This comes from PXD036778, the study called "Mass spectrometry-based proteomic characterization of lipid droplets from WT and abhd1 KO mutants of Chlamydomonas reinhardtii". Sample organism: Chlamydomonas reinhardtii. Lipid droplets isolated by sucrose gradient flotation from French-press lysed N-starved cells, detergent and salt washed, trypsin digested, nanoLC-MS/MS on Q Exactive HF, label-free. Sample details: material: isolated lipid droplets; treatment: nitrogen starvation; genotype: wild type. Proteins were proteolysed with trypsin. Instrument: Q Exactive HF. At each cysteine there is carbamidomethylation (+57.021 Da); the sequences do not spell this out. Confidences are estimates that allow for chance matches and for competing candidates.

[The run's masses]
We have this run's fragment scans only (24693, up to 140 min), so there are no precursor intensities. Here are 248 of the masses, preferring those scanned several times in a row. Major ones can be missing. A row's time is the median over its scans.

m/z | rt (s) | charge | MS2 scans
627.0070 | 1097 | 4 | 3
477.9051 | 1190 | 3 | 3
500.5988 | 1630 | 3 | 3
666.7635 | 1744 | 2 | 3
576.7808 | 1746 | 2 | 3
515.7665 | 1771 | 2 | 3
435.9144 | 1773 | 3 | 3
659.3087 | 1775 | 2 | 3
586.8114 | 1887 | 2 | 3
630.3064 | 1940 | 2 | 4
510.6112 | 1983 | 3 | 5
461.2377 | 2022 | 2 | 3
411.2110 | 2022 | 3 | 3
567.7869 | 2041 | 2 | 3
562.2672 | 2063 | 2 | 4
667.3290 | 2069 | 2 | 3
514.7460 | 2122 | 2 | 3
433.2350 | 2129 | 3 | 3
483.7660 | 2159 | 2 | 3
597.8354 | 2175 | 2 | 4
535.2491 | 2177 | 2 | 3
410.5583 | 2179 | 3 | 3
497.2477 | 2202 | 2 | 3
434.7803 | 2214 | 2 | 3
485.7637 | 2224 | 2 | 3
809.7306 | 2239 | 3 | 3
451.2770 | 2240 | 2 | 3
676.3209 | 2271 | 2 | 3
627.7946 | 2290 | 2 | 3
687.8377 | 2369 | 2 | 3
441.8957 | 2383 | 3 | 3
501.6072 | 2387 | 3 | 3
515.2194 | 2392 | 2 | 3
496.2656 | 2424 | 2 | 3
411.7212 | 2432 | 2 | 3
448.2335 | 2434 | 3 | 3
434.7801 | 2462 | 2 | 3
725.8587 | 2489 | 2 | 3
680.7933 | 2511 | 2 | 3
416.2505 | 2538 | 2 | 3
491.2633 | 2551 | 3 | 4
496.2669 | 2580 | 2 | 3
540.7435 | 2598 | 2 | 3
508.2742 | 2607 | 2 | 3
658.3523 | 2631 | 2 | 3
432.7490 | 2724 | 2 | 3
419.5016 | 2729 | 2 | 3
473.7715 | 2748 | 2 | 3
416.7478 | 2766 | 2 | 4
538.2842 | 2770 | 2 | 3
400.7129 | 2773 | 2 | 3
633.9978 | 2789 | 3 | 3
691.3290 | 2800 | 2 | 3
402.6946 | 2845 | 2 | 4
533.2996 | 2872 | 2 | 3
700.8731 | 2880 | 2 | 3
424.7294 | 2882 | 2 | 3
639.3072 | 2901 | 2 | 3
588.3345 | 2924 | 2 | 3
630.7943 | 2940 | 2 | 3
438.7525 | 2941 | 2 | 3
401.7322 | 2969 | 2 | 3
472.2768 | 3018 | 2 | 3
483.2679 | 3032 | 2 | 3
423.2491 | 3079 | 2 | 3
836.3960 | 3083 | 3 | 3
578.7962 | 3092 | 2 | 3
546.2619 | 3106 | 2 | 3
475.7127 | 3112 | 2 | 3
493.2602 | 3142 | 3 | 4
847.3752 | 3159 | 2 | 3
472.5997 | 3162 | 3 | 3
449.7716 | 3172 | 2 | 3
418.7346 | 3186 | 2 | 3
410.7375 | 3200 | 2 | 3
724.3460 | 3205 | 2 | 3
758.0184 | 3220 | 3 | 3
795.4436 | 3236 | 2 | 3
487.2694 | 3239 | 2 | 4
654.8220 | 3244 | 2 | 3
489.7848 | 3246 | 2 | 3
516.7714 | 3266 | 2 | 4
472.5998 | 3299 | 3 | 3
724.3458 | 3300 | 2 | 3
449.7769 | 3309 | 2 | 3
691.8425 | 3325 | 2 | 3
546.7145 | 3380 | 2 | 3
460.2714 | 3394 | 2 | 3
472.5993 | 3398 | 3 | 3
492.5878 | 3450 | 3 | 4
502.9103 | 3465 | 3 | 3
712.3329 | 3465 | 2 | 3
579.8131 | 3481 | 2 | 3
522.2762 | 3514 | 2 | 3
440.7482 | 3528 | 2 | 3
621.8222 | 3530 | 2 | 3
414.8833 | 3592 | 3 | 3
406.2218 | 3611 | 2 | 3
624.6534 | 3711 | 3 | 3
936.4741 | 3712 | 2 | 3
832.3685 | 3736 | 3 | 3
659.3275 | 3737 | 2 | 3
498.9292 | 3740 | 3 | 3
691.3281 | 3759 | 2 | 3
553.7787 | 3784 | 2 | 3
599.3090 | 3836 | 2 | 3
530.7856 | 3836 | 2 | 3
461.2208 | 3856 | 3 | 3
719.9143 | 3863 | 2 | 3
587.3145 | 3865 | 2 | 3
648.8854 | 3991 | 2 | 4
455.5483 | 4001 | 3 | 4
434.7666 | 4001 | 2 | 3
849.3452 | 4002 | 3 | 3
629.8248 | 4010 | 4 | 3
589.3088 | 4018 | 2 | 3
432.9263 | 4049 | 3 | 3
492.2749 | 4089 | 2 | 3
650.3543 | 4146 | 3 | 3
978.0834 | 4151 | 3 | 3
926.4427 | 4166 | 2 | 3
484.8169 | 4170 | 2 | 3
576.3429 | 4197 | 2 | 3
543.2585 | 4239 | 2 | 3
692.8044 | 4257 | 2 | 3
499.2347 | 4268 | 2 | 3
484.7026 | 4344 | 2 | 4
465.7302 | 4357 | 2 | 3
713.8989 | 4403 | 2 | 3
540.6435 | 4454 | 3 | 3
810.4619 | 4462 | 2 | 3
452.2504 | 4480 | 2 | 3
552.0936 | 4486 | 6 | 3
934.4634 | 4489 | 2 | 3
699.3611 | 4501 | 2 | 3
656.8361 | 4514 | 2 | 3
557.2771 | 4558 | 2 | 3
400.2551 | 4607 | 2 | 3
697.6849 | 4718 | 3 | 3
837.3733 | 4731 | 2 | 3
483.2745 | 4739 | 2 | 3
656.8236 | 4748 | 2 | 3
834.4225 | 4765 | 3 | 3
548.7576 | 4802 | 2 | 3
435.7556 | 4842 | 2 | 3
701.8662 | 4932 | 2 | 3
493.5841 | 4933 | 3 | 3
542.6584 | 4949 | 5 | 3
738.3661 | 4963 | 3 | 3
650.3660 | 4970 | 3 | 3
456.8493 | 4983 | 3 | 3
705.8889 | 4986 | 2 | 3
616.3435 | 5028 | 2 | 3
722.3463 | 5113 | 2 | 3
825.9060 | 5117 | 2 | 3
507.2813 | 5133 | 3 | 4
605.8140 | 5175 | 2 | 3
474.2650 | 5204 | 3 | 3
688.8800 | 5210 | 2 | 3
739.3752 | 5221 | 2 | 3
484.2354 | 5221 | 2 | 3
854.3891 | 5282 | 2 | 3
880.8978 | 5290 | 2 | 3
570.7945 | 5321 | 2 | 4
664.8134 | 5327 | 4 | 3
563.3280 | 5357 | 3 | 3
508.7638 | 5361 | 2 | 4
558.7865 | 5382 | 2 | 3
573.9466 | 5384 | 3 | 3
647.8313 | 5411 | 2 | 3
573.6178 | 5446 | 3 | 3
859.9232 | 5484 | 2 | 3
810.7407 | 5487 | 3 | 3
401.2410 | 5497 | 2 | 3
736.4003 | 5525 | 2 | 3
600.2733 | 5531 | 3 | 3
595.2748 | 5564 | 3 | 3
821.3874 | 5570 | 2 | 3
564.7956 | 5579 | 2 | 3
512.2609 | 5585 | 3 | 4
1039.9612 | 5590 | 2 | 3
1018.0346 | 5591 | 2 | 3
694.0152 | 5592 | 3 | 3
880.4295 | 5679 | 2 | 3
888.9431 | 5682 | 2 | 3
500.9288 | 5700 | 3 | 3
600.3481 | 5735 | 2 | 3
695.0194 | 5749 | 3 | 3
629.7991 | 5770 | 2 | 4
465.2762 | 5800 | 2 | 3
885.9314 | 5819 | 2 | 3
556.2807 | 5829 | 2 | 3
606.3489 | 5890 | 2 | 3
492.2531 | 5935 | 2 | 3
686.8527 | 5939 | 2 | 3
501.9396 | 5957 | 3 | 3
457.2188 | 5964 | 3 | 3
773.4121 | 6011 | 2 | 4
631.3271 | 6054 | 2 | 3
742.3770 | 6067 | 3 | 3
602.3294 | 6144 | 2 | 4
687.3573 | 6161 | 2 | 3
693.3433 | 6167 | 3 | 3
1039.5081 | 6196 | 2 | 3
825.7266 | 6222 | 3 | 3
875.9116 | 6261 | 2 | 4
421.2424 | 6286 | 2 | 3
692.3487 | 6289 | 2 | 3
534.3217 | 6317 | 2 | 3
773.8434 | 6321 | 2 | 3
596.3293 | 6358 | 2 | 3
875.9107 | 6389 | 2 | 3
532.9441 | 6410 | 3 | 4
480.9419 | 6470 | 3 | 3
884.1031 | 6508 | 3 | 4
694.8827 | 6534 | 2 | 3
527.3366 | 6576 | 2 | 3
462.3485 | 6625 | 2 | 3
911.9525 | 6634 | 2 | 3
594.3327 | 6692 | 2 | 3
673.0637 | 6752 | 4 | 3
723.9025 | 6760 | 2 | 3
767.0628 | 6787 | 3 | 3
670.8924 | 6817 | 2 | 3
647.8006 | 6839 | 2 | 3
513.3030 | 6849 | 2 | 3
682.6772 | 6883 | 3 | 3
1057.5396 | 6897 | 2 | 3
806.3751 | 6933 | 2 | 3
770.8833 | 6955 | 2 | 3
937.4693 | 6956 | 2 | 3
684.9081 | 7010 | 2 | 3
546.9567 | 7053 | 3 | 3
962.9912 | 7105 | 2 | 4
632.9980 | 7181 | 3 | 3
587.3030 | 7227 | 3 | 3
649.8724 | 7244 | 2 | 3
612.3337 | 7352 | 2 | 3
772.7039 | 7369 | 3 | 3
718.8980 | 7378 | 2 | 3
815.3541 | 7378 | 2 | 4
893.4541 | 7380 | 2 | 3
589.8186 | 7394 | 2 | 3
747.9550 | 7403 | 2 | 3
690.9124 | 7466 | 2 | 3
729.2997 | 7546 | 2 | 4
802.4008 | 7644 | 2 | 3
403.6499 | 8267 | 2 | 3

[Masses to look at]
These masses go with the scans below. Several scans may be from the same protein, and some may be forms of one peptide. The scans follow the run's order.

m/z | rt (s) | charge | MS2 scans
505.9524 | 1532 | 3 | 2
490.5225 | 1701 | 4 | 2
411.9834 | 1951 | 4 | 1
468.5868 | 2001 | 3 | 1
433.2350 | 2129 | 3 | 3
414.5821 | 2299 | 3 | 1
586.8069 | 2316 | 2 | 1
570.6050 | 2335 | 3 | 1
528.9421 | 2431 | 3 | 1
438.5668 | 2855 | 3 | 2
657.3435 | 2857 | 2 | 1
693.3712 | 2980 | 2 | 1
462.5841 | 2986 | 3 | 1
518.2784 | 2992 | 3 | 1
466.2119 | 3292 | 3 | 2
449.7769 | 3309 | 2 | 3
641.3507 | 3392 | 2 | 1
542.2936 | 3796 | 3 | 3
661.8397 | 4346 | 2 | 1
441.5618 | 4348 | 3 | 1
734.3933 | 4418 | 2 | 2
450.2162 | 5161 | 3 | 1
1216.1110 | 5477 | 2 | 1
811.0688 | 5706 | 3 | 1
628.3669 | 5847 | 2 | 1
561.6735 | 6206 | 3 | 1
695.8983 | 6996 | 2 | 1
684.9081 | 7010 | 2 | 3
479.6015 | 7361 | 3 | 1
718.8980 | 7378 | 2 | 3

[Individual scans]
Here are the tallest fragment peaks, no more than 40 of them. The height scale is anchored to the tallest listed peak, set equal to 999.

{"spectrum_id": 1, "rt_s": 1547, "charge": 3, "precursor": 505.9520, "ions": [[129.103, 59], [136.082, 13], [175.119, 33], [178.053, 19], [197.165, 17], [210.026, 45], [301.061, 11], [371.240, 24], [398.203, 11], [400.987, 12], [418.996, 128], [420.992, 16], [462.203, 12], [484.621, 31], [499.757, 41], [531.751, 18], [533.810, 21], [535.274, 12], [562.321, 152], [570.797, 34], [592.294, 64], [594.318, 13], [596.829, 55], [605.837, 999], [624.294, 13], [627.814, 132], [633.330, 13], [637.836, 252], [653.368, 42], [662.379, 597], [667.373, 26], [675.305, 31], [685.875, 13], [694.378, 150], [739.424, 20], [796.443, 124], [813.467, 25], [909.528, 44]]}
What each peak is: 175.12 [y1] | 371.24 [y3] | 813.47 [y8] | 594.32 [y12++] | 637.84 [y13++] | 694.38 [y14++] | 739.42 [y7-NH3] | 796.44 [y8-NH3] | 909.53 [y9-NH3] | 562.32 [y12-CH4SO++] | 605.84 [y13-CH4SO++] | 662.38 [y14-CH4SO++] | 484.62 [prec-CH4SO+++]
Potential peptides: {"KLSGGM[+15.9949]LGGATRPVR": "very likely"}
Protein: Uncharacterized protein (CHLRE_16g685400v5, A8ISA5)

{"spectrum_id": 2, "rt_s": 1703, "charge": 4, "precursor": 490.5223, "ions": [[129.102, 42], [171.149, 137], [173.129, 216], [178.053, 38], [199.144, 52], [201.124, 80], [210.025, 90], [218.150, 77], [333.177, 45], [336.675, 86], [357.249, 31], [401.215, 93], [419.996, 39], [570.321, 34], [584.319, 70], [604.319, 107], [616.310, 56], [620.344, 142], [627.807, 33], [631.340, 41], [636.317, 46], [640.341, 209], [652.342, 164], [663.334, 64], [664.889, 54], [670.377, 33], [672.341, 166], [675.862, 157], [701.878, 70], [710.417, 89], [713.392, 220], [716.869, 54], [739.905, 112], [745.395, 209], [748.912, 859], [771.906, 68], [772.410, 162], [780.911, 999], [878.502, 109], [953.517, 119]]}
What each peak is: 218.15 [y2] | 333.18 [y3] | 652.34 [y11++] | 701.88 [y12++] | 745.40 [y13++] | 780.91 [y14++] | 199.14 [b2] | 129.10 [y1-H2O] | 201.12 [y2-NH3] | 620.34 [y11-CH4SO++] | 713.39 [y13-CH4SO++] | 748.91 [y14-CH4SO++] | 771.91 [y14-H2O++] | 171.15 [a2]
Potential peptides: {"VVTVASVTHRTTVM[+15.9949]KDAK": "very likely"}
Protein: Uncharacterized protein (CHLRE_16g685400v5, A8ISA5)

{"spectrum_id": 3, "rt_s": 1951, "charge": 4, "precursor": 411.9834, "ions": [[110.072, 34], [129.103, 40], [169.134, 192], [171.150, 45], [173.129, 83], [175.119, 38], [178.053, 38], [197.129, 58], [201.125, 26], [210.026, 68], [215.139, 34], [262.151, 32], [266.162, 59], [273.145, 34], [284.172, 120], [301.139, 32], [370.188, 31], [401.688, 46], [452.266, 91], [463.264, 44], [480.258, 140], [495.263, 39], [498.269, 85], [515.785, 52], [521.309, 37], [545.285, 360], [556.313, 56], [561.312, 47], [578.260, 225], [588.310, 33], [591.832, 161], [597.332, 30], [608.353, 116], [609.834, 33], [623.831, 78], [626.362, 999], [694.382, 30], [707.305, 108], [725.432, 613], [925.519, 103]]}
Relative to scan 2, the neutral mass is about 314.16 Da lighter. Moved by the same mass, divided by the ion's charge: scan 2's y11++ to 495.26 (y8++ here), y13++ to 588.31 (y10++ here), y14++ to 623.83 (y11++ here).
What each peak is: 495.26 [y8++] | 588.31 [y10++] | 623.83 [y11++] | 129.10 [y1-H2O] | 925.52 [y8-CH4SO] | 463.26 [y8-CH4SO++] | 556.31 [y10-CH4SO++] | 591.83 [y11-CH4SO++] | 171.15 [a2] | 110.07 [imm(H)]
Potential peptides: {"VVTVASVTHRTTVM[+15.9949]K": "toss-up"}
Protein: Uncharacterized protein (CHLRE_16g685400v5, A8ISA5), if the peptide is right

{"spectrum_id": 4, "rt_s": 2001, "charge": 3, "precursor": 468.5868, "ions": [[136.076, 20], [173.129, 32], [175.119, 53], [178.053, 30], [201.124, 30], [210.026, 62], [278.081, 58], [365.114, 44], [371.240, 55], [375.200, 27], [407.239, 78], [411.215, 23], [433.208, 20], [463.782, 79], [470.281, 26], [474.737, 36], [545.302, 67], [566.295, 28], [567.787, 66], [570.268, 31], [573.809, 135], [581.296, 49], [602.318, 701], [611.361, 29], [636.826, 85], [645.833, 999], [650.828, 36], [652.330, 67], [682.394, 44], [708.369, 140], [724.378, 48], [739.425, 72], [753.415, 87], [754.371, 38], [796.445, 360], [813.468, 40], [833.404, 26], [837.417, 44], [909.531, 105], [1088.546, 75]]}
Against scan 1, the neutral mass is about 112.10 Da lighter. Shared peaks include that scan's y1, y3 and y8.
What each peak is: 175.12 [y1] | 371.24 [y3] | 813.47 [y8] | 407.24 [y8++] | 463.78 [y9++] | 545.30 [y10++] | 573.81 [y11++] | 602.32 [y12++] | 645.83 [y13++] | 201.12 [b2] | 611.36 [y5-NH3] | 682.39 [y6-NH3] | 739.43 [y7-NH3] | 796.45 [y8-NH3] | 909.53 [y9-NH3] | 636.83 [y13-H2O++] | 173.13 [a2] | 278.08 [int(GGM[+31.9898])] | 365.11 [int(SGGM[+31.9898])]
Potential peptides: {"LSGGM[+31.9898]LGGATRPVR": "very likely"}
Protein: Uncharacterized protein (CHLRE_16g685400v5, A8ISA5)

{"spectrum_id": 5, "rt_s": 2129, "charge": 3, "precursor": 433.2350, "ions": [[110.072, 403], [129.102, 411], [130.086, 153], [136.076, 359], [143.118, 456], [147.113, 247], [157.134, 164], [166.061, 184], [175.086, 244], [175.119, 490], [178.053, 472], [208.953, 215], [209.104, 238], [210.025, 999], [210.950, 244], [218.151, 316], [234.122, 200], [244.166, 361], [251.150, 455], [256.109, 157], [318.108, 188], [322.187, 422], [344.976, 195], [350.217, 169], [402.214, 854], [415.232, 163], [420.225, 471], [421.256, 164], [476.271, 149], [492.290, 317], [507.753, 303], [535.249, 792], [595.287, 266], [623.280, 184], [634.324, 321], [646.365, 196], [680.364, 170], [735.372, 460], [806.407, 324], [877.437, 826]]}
What each peak is: 147.11 [y1] | 218.15 [y2] | 420.23 [y3] | 535.25 [y4] | 634.32 [y5] | 735.37 [y6] | 806.41 [y7] | 877.44 [y8] | 507.75 [y9++] | 421.26 [b4] | 492.29 [b5] | 129.10 [y1-H2O] | 130.09 [y1-NH3] | 402.21 [y3-H2O] | 646.37 [b7-H2O] | 143.12 [a2] | 209.10 [int(HA)] | 251.15 [int(IH)] | 318.11 [int(DW[+15.9949])] | 322.19 [int(IHA)] | 350.22 [int(VIH)] | 110.07 [imm(H)]
Potential peptides: {"AVIHAATVDW[+15.9949]AK": "very likely"}
Protein: Uncharacterized protein (CHLRE_16g685400v5, A8ISA5)

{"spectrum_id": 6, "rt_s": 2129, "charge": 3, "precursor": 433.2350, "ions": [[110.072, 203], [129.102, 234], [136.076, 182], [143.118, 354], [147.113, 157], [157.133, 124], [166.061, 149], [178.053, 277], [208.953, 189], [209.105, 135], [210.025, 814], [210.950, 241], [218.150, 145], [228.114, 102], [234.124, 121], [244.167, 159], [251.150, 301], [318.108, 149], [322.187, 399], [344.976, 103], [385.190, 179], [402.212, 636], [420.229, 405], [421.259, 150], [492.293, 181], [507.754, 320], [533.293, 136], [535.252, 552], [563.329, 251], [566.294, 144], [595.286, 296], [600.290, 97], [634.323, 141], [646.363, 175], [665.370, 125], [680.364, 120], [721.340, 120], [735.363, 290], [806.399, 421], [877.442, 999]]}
The same precursor as scan 5 and at about the same time. Shared peaks include scan 5's y2, y3, y4, y5, y6, y7, y8 and y9++.
What each peak is: 147.11 [y1] | 218.15 [y2] | 420.23 [y3] | 535.25 [y4] | 634.32 [y5] | 735.36 [y6] | 806.40 [y7] | 877.44 [y8] | 507.75 [y9++] | 421.26 [b4] | 492.29 [b5] | 563.33 [b6] | 129.10 [y1-H2O] | 402.21 [y3-H2O] | 646.36 [b7-H2O] | 143.12 [a2] | 209.11 [int(HA)] | 251.15 [int(IH)] | 318.11 [int(DW[+15.9949])] | 322.19 [int(IHA)] | 110.07 [imm(H)]
Potential peptides: {"AVIHAATVDW[+15.9949]AK": "very likely"}
Protein: Uncharacterized protein (CHLRE_16g685400v5, A8ISA5)

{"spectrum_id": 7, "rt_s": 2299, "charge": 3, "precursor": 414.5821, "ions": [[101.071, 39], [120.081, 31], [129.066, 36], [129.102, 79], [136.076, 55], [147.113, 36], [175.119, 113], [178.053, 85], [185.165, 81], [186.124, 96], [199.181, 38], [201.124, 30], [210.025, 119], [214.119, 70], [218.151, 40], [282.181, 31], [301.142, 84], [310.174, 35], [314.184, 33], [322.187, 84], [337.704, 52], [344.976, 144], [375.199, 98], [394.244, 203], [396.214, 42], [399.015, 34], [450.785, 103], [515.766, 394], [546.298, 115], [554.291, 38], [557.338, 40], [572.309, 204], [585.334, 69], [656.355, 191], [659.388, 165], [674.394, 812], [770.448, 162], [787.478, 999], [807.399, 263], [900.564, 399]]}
What each peak is: 147.11 [y1] | 674.39 [y6] | 337.70 [y6++] | 787.48 [y7] | 394.24 [y7++] | 900.56 [y8] | 450.79 [y8++] | 557.34 [y10++] | 129.07 [b2] | 129.10 [y1-H2O] | 770.45 [y7-NH3] | 101.07 [a2] | 186.12 [int(NV-CO)] | 214.12 [int(NV)]
Potential peptides: {"GANVILGVRNTK": "very likely"}
Protein: Uncharacterized protein (CHLRE_16g685400v5, A8ISA5)

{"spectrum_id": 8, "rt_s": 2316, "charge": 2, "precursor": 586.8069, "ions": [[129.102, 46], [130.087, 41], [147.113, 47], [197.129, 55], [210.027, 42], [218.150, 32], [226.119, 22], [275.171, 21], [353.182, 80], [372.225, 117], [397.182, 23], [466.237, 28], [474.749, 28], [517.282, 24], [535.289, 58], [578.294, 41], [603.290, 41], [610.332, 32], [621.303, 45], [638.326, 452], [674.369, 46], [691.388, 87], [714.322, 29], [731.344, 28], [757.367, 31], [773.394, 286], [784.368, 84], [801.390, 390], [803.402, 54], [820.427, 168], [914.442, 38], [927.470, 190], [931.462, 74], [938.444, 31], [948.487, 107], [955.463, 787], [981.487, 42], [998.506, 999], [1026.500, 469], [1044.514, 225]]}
What each peak is: 147.11 [y1] | 218.15 [y2] | 275.17 [y3] | 372.23 [y4] | 535.29 [y5] | 691.39 [y6] | 820.43 [y7] | 948.49 [y8] | 474.75 [y8++] | 353.18 [b3] | 638.33 [b5] | 801.39 [b6] | 955.46 [b8] | 1026.50 [b9] | 129.10 [y1-H2O] | 130.09 [y1-NH3] | 674.37 [y6-NH3] | 803.40 [y7-NH3] | 931.46 [y8-NH3] | 466.24 [y8-NH3++] | 621.30 [b5-NH3] | 784.37 [b6-NH3] | 938.44 [b8-NH3] | 197.13 [a2] | 610.33 [a5] | 773.39 [a6] | 927.47 [a8] | 998.51 [a9] | 578.29 [prec-NH3++] | 226.12 [int(PGA)]
Potential peptides: {"[-17.0265]-QIQERYPGAK": "near certain"}
Protein: Uncharacterized protein (CHLRE_16g685400v5, A8ISA5)

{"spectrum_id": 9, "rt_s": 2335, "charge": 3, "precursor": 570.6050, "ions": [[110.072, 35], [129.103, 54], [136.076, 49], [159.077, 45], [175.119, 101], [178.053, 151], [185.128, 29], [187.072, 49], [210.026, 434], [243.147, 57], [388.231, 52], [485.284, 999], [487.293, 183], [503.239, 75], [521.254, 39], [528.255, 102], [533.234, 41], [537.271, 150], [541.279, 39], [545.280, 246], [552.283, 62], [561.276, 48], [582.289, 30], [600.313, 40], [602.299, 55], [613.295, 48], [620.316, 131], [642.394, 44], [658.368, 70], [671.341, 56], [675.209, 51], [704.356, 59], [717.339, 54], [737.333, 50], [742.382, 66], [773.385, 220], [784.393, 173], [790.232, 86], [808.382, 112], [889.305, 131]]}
What each peak is: 175.12 [y1] | 388.23 [y4] | 485.28 [y5] | 243.15 [y5++] | 600.31 [y6] | 671.34 [y7] | 742.38 [y8] | 521.25 [b5] | 620.32 [b6] | 808.38 [b8] | 582.29 [y6-H2O] | 503.24 [b5-H2O] | 602.30 [b6-H2O] | 185.13 [a2] | 159.08 [int(AD-CO)] | 187.07 [int(AD)] | 110.07 [imm(H)]
Potential peptides: {"[+42.0106]-LGNHGVTSCAADPGGVR": "very likely"}
Protein: Uncharacterized protein (CHLRE_16g685400v5, A8ISA5)

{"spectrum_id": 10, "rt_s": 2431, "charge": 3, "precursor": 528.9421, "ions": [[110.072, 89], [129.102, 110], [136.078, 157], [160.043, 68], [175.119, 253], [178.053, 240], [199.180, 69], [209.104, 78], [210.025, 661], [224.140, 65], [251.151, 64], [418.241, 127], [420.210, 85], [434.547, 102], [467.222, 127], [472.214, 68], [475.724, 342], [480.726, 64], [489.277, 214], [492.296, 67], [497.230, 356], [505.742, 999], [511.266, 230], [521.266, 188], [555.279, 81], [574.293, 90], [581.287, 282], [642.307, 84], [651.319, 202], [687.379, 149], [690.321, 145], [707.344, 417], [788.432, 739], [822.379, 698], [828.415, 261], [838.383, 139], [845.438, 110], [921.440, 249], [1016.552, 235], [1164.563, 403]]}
Compared with scan 5, the neutral mass is about 287.12 Da heavier. Recurring here: that scan's b5. Shifted by that mass, divided by the ion's charge: scan 5's y3 to 707.34 (y5 here), y4 to 822.38 (y6 here), y5 to 921.44 (y7 here), y8 to 1164.56 (y10 here), y9++ to 651.32 (y11++ here).
What each peak is: 175.12 [y1] | 418.24 [y3] | 489.28 [y4] | 707.34 [y5] | 822.38 [y6] | 921.44 [y7] | 1164.56 [y10] | 651.32 [y11++] | 434.55 [y11+++] | 492.30 [b5] | 690.32 [y5-NH3] | 642.31 [y11-H2O++] | 110.07 [imm(H)]
Potential peptides: {"AVIHAATVDW[+31.9898]AKDR": "very likely"}
Protein: Uncharacterized protein (CHLRE_16g685400v5, A8ISA5)

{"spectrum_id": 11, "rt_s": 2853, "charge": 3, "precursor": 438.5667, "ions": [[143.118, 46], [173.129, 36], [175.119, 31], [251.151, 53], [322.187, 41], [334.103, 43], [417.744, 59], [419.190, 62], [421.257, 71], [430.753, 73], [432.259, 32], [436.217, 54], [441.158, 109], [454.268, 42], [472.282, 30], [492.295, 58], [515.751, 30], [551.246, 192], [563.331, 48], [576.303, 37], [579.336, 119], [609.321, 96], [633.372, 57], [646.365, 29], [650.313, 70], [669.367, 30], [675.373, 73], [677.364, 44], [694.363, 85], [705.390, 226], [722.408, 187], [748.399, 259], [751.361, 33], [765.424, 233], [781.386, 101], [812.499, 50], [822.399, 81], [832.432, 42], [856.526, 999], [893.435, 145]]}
Relative to scan 10, this peptide measures about 271.13 Da lighter. Recurring here: that scan's b5. Moved by the same mass, divided by the ion's charge: scan 10's y5 to 436.22 (y3 here), y6 to 551.25 (y4 here), y7 to 650.31 (y5 here), y10 to 893.44 (y8 here), y11++ to 515.75 (y9++ here).
What each peak is: 436.22 [y3] | 551.25 [y4] | 650.31 [y5] | 751.36 [y6] | 822.40 [y7] | 893.44 [y8] | 515.75 [y9++] | 421.26 [b4] | 492.30 [b5] | 563.33 [b6] | 419.19 [y3-NH3] | 646.37 [b7-H2O] | 143.12 [a2] | 322.19 [int(IHA)]
Potential peptides: {"AVIHAATVDW[+31.9898]AK": "very likely"}
Protein: Uncharacterized protein (CHLRE_16g685400v5, A8ISA5)

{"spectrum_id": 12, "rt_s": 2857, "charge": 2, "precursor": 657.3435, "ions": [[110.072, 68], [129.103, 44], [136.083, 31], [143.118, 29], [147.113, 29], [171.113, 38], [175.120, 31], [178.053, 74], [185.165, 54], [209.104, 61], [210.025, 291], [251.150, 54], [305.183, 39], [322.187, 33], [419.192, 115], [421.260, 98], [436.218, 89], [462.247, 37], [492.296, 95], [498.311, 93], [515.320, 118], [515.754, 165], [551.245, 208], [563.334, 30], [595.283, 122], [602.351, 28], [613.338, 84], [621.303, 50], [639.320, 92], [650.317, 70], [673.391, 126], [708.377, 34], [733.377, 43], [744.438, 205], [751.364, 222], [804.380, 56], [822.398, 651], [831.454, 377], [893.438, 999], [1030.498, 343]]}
Same neutral mass as scan 11, at another charge and at about the same time. Shared peaks include that scan's b6, y3, y4, y5, y6, y7, y8 and y9++.
What each peak is: 147.11 [y1] | 436.22 [y3] | 551.25 [y4] | 650.32 [y5] | 751.36 [y6] | 822.40 [y7] | 893.44 [y8] | 1030.50 [y9] | 515.75 [y9++] | 171.11 [b2] | 421.26 [b4] | 492.30 [b5] | 563.33 [b6] | 129.10 [y1-H2O] | 419.19 [y3-NH3] | 804.38 [y7-H2O] | 143.12 [a2] | 209.10 [int(HA)] | 251.15 [int(IH)] | 322.19 [int(IHA)] | 110.07 [imm(H)]
Potential peptides: {"AVIHAATVDW[+31.9898]AK": "very likely"}
Protein: Uncharacterized protein (CHLRE_16g685400v5, A8ISA5)

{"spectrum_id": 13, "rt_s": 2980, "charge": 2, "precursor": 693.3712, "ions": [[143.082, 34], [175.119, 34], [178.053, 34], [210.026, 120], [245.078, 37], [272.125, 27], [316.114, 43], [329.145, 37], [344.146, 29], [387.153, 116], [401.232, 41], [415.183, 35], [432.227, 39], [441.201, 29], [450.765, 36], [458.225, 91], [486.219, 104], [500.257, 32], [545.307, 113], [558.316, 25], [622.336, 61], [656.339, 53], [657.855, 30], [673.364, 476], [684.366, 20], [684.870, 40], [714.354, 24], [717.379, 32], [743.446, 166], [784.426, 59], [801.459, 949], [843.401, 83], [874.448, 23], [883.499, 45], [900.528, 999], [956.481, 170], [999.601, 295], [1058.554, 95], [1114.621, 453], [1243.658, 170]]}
What each peak is: 175.12 [y1] | 545.31 [y4] | 673.36 [y5] | 801.46 [y6] | 401.23 [y6++] | 900.53 [y7] | 450.77 [y7++] | 999.60 [y8] | 1114.62 [y9] | 1243.66 [y10] | 622.34 [y10++] | 657.86 [y11++] | 143.08 [b2] | 272.13 [b3] | 387.15 [b4] | 486.22 [b5] | 656.34 [y5-NH3] | 784.43 [y6-NH3] | 883.50 [y7-NH3] | 458.23 [a5] | 684.37 [prec-H2O++] | 245.08 [int(ED)] | 316.11 [int(AED)] | 344.15 [int(EDV)] | 415.18 [int(AEDV)]
Potential peptides: {"AAEDVVKQIQER": "near certain"}
Protein: Uncharacterized protein (CHLRE_16g685400v5, A8ISA5)

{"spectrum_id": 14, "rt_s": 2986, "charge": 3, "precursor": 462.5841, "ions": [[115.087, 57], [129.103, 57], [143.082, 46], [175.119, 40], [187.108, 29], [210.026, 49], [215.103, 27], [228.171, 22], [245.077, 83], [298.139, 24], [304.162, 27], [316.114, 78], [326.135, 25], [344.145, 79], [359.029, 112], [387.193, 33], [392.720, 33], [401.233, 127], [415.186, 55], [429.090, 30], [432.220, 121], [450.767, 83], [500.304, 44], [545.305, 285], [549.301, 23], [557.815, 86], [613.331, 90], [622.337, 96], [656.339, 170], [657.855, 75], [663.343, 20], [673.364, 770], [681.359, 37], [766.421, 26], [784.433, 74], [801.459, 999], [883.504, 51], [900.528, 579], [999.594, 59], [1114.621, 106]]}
The same neutral mass as scan 13, at another charge and at about the same time. Recurring here: that scan's y6, y6++, y7, y7++, y8, y9, y10++ and y11++.
What each peak is: 175.12 [y1] | 304.16 [y2] | 432.22 [y3] | 545.31 [y4] | 673.36 [y5] | 801.46 [y6] | 401.23 [y6++] | 900.53 [y7] | 450.77 [y7++] | 999.59 [y8] | 500.30 [y8++] | 1114.62 [y9] | 557.82 [y9++] | 622.34 [y10++] | 657.86 [y11++] | 143.08 [b2] | 656.34 [y5-NH3] | 784.43 [y6-NH3] | 392.72 [y6-NH3++] | 883.50 [y7-NH3] | 549.30 [y9-NH3++] | 613.33 [y10-H2O++] | 115.09 [a2] | 187.11 [int(DV-CO)] | 215.10 [int(DV)] | 228.17 [int(VK)] | 245.08 [int(ED)] | 316.11 [int(AED)] | 326.14 [int(EDV-H2O)] | 344.15 [int(EDV)] | 415.19 [int(AEDV)]
Potential peptides: {"AAEDVVKQIQER": "near certain"}
Protein: Uncharacterized protein (CHLRE_16g685400v5, A8ISA5)

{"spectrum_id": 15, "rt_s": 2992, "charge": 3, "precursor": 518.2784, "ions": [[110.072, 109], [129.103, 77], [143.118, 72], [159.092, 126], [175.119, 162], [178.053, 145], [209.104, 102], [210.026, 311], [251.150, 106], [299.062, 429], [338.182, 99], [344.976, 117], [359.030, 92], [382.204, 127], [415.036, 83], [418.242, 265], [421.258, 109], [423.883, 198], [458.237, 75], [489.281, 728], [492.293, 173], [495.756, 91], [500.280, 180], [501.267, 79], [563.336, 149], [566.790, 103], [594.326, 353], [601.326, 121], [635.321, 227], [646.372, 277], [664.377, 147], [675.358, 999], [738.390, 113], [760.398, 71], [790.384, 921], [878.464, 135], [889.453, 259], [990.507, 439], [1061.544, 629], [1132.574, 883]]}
Against scan 10, this peptide measures about 31.99 Da lighter. The peaks in common include scan 10's b5, y1, y3 and y4. Shifted by that mass, divided by the ion's charge: scan 10's y5 to 675.36, y6 to 790.38, y7 to 889.45, y10 to 1132.57, y11++ to 635.32.
What each peak is: 175.12 [y1] | 418.24 [y3] | 489.28 [y4] | 675.36 [y5] | 338.18 [y5++] | 790.38 [y6] | 889.45 [y7] | 990.51 [y8] | 495.76 [y8++] | 1061.54 [y9] | 1132.57 [y10] | 566.79 [y10++] | 635.32 [y11++] | 423.88 [y11+++] | 421.26 [b4] | 492.29 [b5] | 563.34 [b6] | 664.38 [b7] | 878.46 [b9] | 646.37 [b7-H2O] | 143.12 [a2] | 209.10 [int(HA)] | 251.15 [int(IH)] | 110.07 [imm(H)] | 159.09 [imm(W)]
Potential peptides: {"AVIHAATVDWAKDR": "near certain"}
Protein: Uncharacterized protein (CHLRE_16g685400v5, A8ISA5)

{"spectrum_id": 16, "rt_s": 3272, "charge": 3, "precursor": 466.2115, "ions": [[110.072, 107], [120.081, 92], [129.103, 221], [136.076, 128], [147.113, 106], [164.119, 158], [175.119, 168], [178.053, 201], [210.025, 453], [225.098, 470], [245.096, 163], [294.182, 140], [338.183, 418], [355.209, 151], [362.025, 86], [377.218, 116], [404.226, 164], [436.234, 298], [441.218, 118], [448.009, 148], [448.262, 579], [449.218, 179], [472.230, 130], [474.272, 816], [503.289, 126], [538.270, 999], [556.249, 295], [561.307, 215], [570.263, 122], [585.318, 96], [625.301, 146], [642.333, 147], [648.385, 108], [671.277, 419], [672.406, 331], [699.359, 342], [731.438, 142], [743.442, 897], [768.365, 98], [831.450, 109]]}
What each peak is: 147.11 [y1] | 294.18 [y2] | 441.22 [y3] | 538.27 [y4] | 625.30 [y5] | 225.10 [b2] | 338.18 [b3] | 556.25 [b4] | 671.28 [b5] | 129.10 [y1-H2O] | 377.22 [y3-CH4SO] | 474.27 [y4-CH4SO] | 561.31 [y5-CH4SO] | 110.07 [imm(H)] | 120.08 [imm(F)]
Potential peptides: {"SHIW[+31.9898]DTSPM[+15.9949]FK": "very likely"}
Protein: Uncharacterized protein (CHLRE_16g685400v5, A8ISA5)

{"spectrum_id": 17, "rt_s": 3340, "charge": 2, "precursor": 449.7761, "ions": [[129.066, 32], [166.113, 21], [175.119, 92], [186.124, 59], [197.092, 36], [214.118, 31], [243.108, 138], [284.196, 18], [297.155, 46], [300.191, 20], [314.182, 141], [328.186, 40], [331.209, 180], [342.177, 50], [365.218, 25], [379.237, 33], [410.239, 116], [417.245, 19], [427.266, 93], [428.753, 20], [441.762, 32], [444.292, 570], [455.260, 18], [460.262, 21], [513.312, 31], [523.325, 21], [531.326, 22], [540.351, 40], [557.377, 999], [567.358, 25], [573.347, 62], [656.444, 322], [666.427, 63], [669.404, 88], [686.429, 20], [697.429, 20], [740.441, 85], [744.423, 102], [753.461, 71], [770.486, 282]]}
Relative to scan 7, this peptide measures about 343.19 Da lighter. Shared peaks include scan 7's b2. Moved by the same mass: that scan's y6 to 331.21 (y3 here), y7 to 444.29 (y4 here), y8 to 557.38 (y5 here).
What each peak is: 175.12 [y1] | 331.21 [y3] | 444.29 [y4] | 557.38 [y5] | 656.44 [y6] | 770.49 [y7] | 129.07 [b2] | 243.11 [b3] | 342.18 [b4] | 455.26 [b5] | 314.18 [y3-NH3] | 427.27 [y4-NH3] | 540.35 [y5-NH3] | 753.46 [y7-NH3] | 186.12 [int(NV-CO)] | 214.12 [int(NV)] | 284.20 [int(ILG)]
Potential peptides: {"GANVILGVR": "near certain"}
Protein: Uncharacterized protein (CHLRE_16g685400v5, A8ISA5)

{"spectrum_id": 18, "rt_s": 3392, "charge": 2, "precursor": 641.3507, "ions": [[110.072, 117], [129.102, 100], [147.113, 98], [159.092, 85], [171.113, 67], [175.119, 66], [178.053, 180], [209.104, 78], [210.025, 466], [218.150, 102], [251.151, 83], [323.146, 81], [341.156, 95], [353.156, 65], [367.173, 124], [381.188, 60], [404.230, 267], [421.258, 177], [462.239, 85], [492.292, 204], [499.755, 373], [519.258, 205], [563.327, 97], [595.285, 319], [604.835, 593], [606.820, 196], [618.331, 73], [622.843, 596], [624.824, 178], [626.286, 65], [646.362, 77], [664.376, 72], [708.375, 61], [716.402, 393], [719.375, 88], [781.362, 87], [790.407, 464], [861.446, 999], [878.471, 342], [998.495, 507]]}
Relative to scan 5, the neutral mass is about 16.00 Da lighter. The peaks in common include that scan's b4, b5, y1 and y2. Moved by the same mass: scan 5's y3 to 404.23, y4 to 519.26, y5 to 618.33, y6 to 719.38, y7 to 790.41.
What each peak is: 147.11 [y1] | 218.15 [y2] | 404.23 [y3] | 519.26 [y4] | 618.33 [y5] | 719.38 [y6] | 790.41 [y7] | 861.45 [y8] | 998.50 [y9] | 499.76 [y9++] | 171.11 [b2] | 421.26 [b4] | 492.29 [b5] | 563.33 [b6] | 664.38 [b7] | 878.47 [b9] | 129.10 [y1-H2O] | 646.36 [b7-H2O] | 209.10 [int(HA)] | 251.15 [int(IH)] | 381.19 [int(HAAT)] | 110.07 [imm(H)] | 159.09 [imm(W)]
Potential peptides: {"AVIHAATVDWAK": "near certain"}
Protein: Uncharacterized protein (CHLRE_16g685400v5, A8ISA5)

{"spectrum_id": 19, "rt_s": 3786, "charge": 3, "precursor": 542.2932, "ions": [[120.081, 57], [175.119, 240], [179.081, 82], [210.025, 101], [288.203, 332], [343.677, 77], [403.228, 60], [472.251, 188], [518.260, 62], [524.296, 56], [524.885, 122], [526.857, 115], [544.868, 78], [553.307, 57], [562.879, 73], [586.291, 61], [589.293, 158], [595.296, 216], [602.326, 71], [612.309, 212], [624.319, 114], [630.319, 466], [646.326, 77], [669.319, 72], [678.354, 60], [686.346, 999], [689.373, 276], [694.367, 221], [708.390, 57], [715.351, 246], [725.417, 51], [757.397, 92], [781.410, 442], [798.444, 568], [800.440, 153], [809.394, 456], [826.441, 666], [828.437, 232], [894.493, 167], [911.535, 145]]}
What each peak is: 175.12 [y1] | 288.20 [y2] | 403.23 [y3] | 518.26 [y4] | 589.29 [y5] | 686.35 [y6] | 343.68 [y6++] | 472.25 [b4] | 630.32 [b6] | 826.44 [b8] | 669.32 [y6-NH3] | 612.31 [b6-H2O] | 602.33 [a6] | 798.44 [a8]
Potential peptides: {"RTVN[+0.9840]GTPVLPADDLR": "very likely"}
Protein: Uncharacterized protein (CHLRE_16g685400v5, A8ISA5)

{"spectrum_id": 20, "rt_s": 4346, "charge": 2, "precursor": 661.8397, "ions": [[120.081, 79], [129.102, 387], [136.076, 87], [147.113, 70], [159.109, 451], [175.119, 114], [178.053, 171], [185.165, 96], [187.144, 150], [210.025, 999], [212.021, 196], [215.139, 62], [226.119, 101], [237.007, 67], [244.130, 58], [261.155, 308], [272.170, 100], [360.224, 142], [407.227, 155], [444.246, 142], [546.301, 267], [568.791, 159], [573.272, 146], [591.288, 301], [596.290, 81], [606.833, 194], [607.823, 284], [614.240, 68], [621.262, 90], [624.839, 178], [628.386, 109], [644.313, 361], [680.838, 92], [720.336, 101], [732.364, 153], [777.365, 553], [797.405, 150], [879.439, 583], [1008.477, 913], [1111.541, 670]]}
What each peak is: 147.11 [y1] | 261.16 [y2] | 360.22 [y3] | 546.30 [y4] | 732.36 [y6] | 879.44 [y7] | 1008.48 [y8] | 568.79 [y9++] | 444.25 [b4] | 777.37 [b7] | 129.10 [y1-H2O] | 244.13 [y2-NH3] | 644.31 [y5-NH3] | 120.08 [imm(F)]
Potential peptides: {"SVKEFADWVNK": "near certain"}
Protein: Uncharacterized protein (CHLRE_16g685400v5, A8ISA5)

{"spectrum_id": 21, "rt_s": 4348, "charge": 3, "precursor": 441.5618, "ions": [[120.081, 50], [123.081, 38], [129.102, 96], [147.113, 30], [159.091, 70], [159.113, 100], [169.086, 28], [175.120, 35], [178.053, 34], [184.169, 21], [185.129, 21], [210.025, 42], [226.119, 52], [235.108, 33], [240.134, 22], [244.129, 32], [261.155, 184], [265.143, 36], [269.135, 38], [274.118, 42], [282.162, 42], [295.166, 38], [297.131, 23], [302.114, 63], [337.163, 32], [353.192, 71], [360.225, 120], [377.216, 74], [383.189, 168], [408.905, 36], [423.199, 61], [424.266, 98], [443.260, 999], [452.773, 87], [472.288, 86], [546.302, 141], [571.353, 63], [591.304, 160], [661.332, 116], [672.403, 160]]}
The same neutral mass as scan 20, at another charge and at about the same time. Shared peaks include scan 20's y1, y2, y3 and y4.
What each peak is: 147.11 [y1] | 261.16 [y2] | 360.23 [y3] | 546.30 [y4] | 661.33 [y5] | 129.10 [y1-H2O] | 244.13 [y2-NH3] | 265.14 [y4-NH3++] | 159.11 [a2] | 120.08 [imm(F)] | 159.09 [imm(W)]
Potential peptides: {"SVKEFADWVNK": "near certain"}
Protein: Uncharacterized protein (CHLRE_16g685400v5, A8ISA5)

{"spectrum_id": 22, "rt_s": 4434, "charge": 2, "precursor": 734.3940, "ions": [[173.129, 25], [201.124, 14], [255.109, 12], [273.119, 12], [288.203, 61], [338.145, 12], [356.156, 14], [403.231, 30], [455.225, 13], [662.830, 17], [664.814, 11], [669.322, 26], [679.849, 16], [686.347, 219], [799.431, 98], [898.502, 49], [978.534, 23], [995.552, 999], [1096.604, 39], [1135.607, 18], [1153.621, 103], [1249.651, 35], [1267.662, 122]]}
Against scan 19, the neutral mass is about 157.08 Da lighter. Recurring here: scan 19's y2, y3 and y6.
What each peak is: 288.20 [y2] | 403.23 [y3] | 686.35 [y6] | 799.43 [y7] | 898.50 [y8] | 995.55 [y9] | 1096.60 [y10] | 1153.62 [y11] | 1267.66 [y12] | 201.12 [b2] | 669.32 [y6-NH3] | 978.53 [y9-NH3] | 1135.61 [y11-H2O] | 1249.65 [y12-H2O] | 455.23 [b5-H2O] | 173.13 [a2] | 255.11 [int(NGT-H2O)] | 273.12 [int(NGT)]
Potential peptides: {"TVNGTPVLPADDLR": "near certain"}
Protein: Uncharacterized protein (CHLRE_16g685400v5, A8ISA5)

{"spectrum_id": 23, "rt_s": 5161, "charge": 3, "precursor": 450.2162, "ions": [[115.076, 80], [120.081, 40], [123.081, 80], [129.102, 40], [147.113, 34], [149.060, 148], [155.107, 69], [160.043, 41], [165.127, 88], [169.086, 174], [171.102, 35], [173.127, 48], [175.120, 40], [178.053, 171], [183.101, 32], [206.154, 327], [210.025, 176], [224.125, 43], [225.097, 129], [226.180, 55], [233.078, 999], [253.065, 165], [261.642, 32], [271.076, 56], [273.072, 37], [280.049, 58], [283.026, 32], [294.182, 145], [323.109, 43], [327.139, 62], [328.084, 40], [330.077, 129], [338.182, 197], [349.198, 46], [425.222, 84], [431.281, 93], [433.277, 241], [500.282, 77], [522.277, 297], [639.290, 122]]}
Relative to scan 16, this peptide measures about 47.99 Da lighter. Shared peaks include scan 16's b2, b3, y1 and y2.
What each peak is: 147.11 [y1] | 294.18 [y2] | 425.22 [y3] | 522.28 [y4] | 261.64 [y4++] | 225.10 [b2] | 338.18 [b3] | 639.29 [b5] | 129.10 [y1-H2O] | 120.08 [imm(F)]
Potential peptides: {"SHIWDTSPMFK": "near certain"}
Protein: Uncharacterized protein (CHLRE_16g685400v5, A8ISA5)

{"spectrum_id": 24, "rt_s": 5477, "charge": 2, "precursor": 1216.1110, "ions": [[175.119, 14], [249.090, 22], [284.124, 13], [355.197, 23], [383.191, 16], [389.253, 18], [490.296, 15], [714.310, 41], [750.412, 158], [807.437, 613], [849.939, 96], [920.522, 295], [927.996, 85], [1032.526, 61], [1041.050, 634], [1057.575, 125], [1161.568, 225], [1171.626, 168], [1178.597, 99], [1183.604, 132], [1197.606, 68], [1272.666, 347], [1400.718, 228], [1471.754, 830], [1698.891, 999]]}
What each peak is: 175.12 [y1] | 389.25 [y3] | 490.30 [y4] | 750.41 [y6] | 807.44 [y7] | 920.52 [y8] | 1057.58 [y9] | 1171.63 [y10] | 1272.67 [y11] | 1400.72 [y12] | 1471.75 [y13] | 1698.89 [y16] | 849.94 [y16++] | 928.00 [y18++] | 1041.05 [y20++] | 249.09 [b2] | 1032.53 [y20-NH3++] | 383.19 [b4-CH4SO] | 714.31 [b7-H2O] | 1183.60 [prec-CH4SO++] | 284.12 [int(PEG)]
Potential peptides: {"TM[+15.9949]TPEGVGGIAQTNHLGPYTLTR picked at isotope +1": "near certain"}
Protein: Uncharacterized protein (CHLRE_16g685400v5, A8ISA5)

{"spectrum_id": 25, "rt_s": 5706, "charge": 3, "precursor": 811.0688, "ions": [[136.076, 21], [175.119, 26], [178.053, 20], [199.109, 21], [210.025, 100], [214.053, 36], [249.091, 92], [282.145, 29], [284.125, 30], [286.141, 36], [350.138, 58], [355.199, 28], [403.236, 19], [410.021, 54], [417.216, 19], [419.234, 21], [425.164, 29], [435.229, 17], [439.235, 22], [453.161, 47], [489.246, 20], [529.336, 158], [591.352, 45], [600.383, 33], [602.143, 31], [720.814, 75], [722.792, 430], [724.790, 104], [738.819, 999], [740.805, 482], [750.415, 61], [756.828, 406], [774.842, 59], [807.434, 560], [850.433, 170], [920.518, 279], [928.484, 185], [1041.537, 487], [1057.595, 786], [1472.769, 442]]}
What each peak is: 175.12 [y1] | 750.42 [y6] | 807.43 [y7] | 920.52 [y8] | 1057.60 [y9] | 1472.77 [y13] | 850.43 [y16++] | 928.48 [y18++] | 1041.54 [y20++] | 249.09 [b2] | 350.14 [b3] | 286.14 [b3-CH4SO] | 199.11 [int(TP)] | 284.13 [int(PEG)] | 136.08 [imm(Y)]
Potential peptides: {"TM[+15.9949]TPEGVGGIAQTN[+0.9840]HLGPYTLTR": "likely", "TM[+15.9949]TPEGVGGIAQ[+0.9840]TNHLGPYTLTR": "long shot"}
These differ only in where the modification sits.
Protein: Uncharacterized protein (CHLRE_16g685400v5, A8ISA5)

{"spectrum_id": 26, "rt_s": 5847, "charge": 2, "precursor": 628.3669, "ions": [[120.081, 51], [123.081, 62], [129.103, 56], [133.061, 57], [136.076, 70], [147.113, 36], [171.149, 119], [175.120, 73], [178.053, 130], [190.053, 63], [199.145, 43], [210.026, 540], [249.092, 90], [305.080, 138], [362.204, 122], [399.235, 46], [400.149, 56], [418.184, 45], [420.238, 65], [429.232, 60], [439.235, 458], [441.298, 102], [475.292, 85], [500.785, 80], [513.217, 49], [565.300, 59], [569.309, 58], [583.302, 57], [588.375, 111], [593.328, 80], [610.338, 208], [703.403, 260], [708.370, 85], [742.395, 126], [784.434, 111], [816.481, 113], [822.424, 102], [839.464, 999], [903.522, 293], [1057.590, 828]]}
What each peak is: 147.11 [y1] | 362.20 [y3] | 475.29 [y4] | 588.38 [y5] | 703.40 [y6] | 816.48 [y7] | 903.52 [y8] | 500.79 [y9++] | 1057.59 [y10] | 199.15 [b2] | 129.10 [y1-H2O] | 171.15 [a2]
Potential peptides: {"VVGPSLDLLSQK": "near certain"}
Protein: Uncharacterized protein (CHLRE_16g685400v5, A8ISA5)

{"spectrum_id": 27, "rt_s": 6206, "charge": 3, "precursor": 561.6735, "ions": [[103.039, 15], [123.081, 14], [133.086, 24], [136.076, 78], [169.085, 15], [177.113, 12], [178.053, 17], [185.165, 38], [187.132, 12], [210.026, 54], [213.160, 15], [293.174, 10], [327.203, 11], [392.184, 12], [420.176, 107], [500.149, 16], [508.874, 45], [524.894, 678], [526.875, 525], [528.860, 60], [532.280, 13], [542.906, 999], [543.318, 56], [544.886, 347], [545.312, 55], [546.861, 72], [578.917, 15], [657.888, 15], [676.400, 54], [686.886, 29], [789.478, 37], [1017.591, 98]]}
What each peak is: 676.40 [y6] | 789.48 [y7] | 1017.59 [y9] | 657.89 [y12++] | 213.16 [b2] | 185.17 [a2]
Potential peptides: {"LVVGPSLDLLSQKSVK": "very likely"}
Protein: Uncharacterized protein (CHLRE_16g685400v5, A8ISA5)

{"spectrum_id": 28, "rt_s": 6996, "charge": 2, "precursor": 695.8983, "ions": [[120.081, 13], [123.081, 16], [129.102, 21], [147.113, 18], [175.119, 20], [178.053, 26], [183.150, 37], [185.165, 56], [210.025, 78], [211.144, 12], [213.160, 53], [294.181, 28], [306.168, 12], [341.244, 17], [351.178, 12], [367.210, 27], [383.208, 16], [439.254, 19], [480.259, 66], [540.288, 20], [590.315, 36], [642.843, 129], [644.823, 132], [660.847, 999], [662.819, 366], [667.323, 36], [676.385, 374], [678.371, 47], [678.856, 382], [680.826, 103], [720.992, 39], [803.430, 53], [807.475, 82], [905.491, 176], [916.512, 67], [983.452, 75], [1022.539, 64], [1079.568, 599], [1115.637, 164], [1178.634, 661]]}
What each peak is: 147.11 [y1] | 1022.54 [y9] | 1079.57 [y10] | 540.29 [y10++] | 1178.63 [y11] | 213.16 [b2] | 803.43 [b8] | 916.51 [b9] | 129.10 [y1-H2O] | 185.17 [a2]
Potential peptides: {"LVVGPSLDLLSQK with a sodium ion in place of a proton (+21.982 Da) (unlocalised)": "very likely"}
Protein: Uncharacterized protein (CHLRE_16g685400v5, A8ISA5)

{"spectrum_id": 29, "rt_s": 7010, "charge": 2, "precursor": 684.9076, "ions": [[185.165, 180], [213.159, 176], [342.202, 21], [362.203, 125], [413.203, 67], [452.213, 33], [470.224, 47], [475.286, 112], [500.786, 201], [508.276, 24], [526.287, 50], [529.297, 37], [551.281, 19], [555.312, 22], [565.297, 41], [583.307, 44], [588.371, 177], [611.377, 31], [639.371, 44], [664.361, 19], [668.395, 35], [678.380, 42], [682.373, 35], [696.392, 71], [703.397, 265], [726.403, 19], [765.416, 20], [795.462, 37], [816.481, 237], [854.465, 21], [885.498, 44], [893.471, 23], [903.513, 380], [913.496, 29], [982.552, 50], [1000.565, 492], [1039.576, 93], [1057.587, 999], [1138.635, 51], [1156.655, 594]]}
Against scan 28, the neutral mass is about 21.98 Da lighter. Recurring here: scan 28's b2. Shifted by that mass, divided by the ion's charge: that scan's y9 to 1000.57, y10 to 1057.59, y10++ to 529.30, y11 to 1156.66.
What each peak is: 362.20 [y3] | 475.29 [y4] | 588.37 [y5] | 703.40 [y6] | 816.48 [y7] | 903.51 [y8] | 1000.57 [y9] | 500.79 [y9++] | 1057.59 [y10] | 529.30 [y10++] | 1156.66 [y11] | 213.16 [b2] | 885.50 [y8-H2O] | 982.55 [y9-H2O] | 1039.58 [y10-H2O] | 1138.64 [y11-H2O] | 185.17 [a2] | 342.20 [int(LDL)] | 413.20 [int(PSLD)] | 526.29 [int(PSLDL)] | 639.37 [int(PSLDLL)]
Potential peptides: {"LVVGPSLDLLSQK": "near certain"}
Protein: Uncharacterized protein (CHLRE_16g685400v5, A8ISA5)

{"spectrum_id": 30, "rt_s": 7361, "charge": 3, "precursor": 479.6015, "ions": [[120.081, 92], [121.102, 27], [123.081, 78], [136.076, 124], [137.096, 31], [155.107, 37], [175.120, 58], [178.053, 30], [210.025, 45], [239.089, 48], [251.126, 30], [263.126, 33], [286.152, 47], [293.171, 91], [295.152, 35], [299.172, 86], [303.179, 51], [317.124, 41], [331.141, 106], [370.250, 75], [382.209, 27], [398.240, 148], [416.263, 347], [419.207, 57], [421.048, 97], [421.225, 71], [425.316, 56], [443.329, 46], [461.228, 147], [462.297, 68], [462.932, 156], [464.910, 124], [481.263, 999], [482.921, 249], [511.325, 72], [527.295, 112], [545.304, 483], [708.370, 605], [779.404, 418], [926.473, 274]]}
What each peak is: 175.12 [y1] | 303.18 [y2] | 416.26 [y3] | 545.30 [y4] | 708.37 [y5] | 779.40 [y6] | 926.47 [y7] | 299.17 [b3] | 398.24 [b4] | 511.33 [b5] | 286.15 [y2-NH3] | 527.30 [y4-H2O] | 120.08 [imm(F)] | 136.08 [imm(Y)]
Potential peptides: {"LANVLFAYELQR": "near certain"}
Protein: Uncharacterized protein (CHLRE_16g685400v5, A8ISA5)

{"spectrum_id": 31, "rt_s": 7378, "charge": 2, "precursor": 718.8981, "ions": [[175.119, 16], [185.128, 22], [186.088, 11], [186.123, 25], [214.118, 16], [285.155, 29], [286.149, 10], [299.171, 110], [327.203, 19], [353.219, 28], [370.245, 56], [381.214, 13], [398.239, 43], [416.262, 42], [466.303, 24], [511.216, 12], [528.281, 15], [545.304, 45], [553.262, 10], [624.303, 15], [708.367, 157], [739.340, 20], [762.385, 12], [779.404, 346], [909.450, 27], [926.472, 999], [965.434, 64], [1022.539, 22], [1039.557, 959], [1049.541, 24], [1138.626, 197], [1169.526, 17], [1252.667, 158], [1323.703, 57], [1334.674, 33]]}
The same neutral mass as scan 30, at another charge and at about the same time. The peaks in common include scan 30's b3, b4, y1, y3, y4, y5, y6 and y7.
What each peak is: 175.12 [y1] | 416.26 [y3] | 545.30 [y4] | 708.37 [y5] | 779.40 [y6] | 926.47 [y7] | 1039.56 [y8] | 1138.63 [y9] | 1252.67 [y10] | 1323.70 [y11] | 185.13 [b2] | 299.17 [b3] | 398.24 [b4] | 286.15 [y2-NH3] | 528.28 [y4-NH3] | 909.45 [y7-NH3] | 1022.54 [y8-NH3] | 381.21 [b4-NH3] | 370.25 [a4] | 186.09 [int(AN)] | 186.12 [int(NV-CO)] | 214.12 [int(NV)] | 285.16 [int(ANV)] | 511.22 [int(FAYE)]
Potential peptides: {"LANVLFAYELQR": "near certain"}
Protein: Uncharacterized protein (CHLRE_16g685400v5, A8ISA5)
Looks chimeric with: VGLGFPEWYDAGK [z=2] - 327.20 [b4] | 553.26 [y5] | 739.34 [y6] | 965.43 [y8] | 1169.53 [y10]

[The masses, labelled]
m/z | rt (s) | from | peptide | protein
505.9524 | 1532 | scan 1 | KLSGGM[+15.9949]LGGATRPVR | Uncharacterized protein (A8ISA5)
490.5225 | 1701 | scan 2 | VVTVASVTHRTTVM[+15.9949]KDAK | Uncharacterized protein (A8ISA5)
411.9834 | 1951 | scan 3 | VVTVASVTHRTTVM[+15.9949]K (uncertain) | Uncharacterized protein (A8ISA5), if the peptide is right
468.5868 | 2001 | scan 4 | LSGGM[+31.9898]LGGATRPVR | Uncharacterized protein (A8ISA5)
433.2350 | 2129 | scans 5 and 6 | AVIHAATVDW[+15.9949]AK | Uncharacterized protein (A8ISA5)
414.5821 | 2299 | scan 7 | GANVILGVRNTK | Uncharacterized protein (A8ISA5)
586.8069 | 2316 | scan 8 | [-17.0265]-QIQERYPGAK | Uncharacterized protein (A8ISA5)
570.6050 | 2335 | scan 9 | [+42.0106]-LGNHGVTSCAADPGGVR | Uncharacterized protein (A8ISA5)
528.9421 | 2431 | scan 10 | AVIHAATVDW[+31.9898]AKDR | Uncharacterized protein (A8ISA5)
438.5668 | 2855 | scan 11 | AVIHAATVDW[+31.9898]AK | Uncharacterized protein (A8ISA5)
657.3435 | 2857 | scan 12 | AVIHAATVDW[+31.9898]AK | Uncharacterized protein (A8ISA5)
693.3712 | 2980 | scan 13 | AAEDVVKQIQER | Uncharacterized protein (A8ISA5)
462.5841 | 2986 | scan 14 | AAEDVVKQIQER | Uncharacterized protein (A8ISA5)
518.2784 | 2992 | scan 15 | AVIHAATVDWAKDR | Uncharacterized protein (A8ISA5)
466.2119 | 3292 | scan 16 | SHIW[+31.9898]DTSPM[+15.9949]FK | Uncharacterized protein (A8ISA5)
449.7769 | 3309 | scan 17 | GANVILGVR | Uncharacterized protein (A8ISA5)
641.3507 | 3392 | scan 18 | AVIHAATVDWAK | Uncharacterized protein (A8ISA5)
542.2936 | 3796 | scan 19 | RTVN[+0.9840]GTPVLPADDLR | Uncharacterized protein (A8ISA5)
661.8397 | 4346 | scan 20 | SVKEFADWVNK | Uncharacterized protein (A8ISA5)
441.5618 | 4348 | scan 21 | SVKEFADWVNK | Uncharacterized protein (A8ISA5)
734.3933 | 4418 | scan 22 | TVNGTPVLPADDLR | Uncharacterized protein (A8ISA5)
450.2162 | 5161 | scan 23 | SHIWDTSPMFK | Uncharacterized protein (A8ISA5)
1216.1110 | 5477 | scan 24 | TM[+15.9949]TPEGVGGIAQTNHLGPYTLTR picked at isotope +1 | Uncharacterized protein (A8ISA5)
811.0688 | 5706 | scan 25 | TM[+15.9949]TPEGVGGIAQTN[+0.9840]HLGPYTLTR (site uncertain) | Uncharacterized protein (A8ISA5)
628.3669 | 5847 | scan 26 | VVGPSLDLLSQK | Uncharacterized protein (A8ISA5)
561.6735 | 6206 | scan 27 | LVVGPSLDLLSQKSVK | Uncharacterized protein (A8ISA5)
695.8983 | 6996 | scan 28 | LVVGPSLDLLSQK + a sodium ion in place of a proton (+21.982 Da) (site open) | Uncharacterized protein (A8ISA5)
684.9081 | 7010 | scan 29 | LVVGPSLDLLSQK | Uncharacterized protein (A8ISA5)
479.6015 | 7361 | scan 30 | LANVLFAYELQR | Uncharacterized protein (A8ISA5)
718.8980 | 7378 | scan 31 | LANVLFAYELQR | Uncharacterized protein (A8ISA5)

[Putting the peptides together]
- Scans 1, 2, 4, 5, 6, 7, 8, 9, 10, 11, 12, 13, 14, 15, 16, 17, 18, 19, 20, 21, 22, 23, 24, 25, 26, 27, 28, 29, 30 and 31: 19 peptides of Uncharacterized protein (CHLRE_16g685400v5, A8ISA5). These scans cover residues 32-84, 104-126, 139-156, 172-183, 185-212, 233-261 and 311-325 of its 355 residues. Scan 3 may belong here too.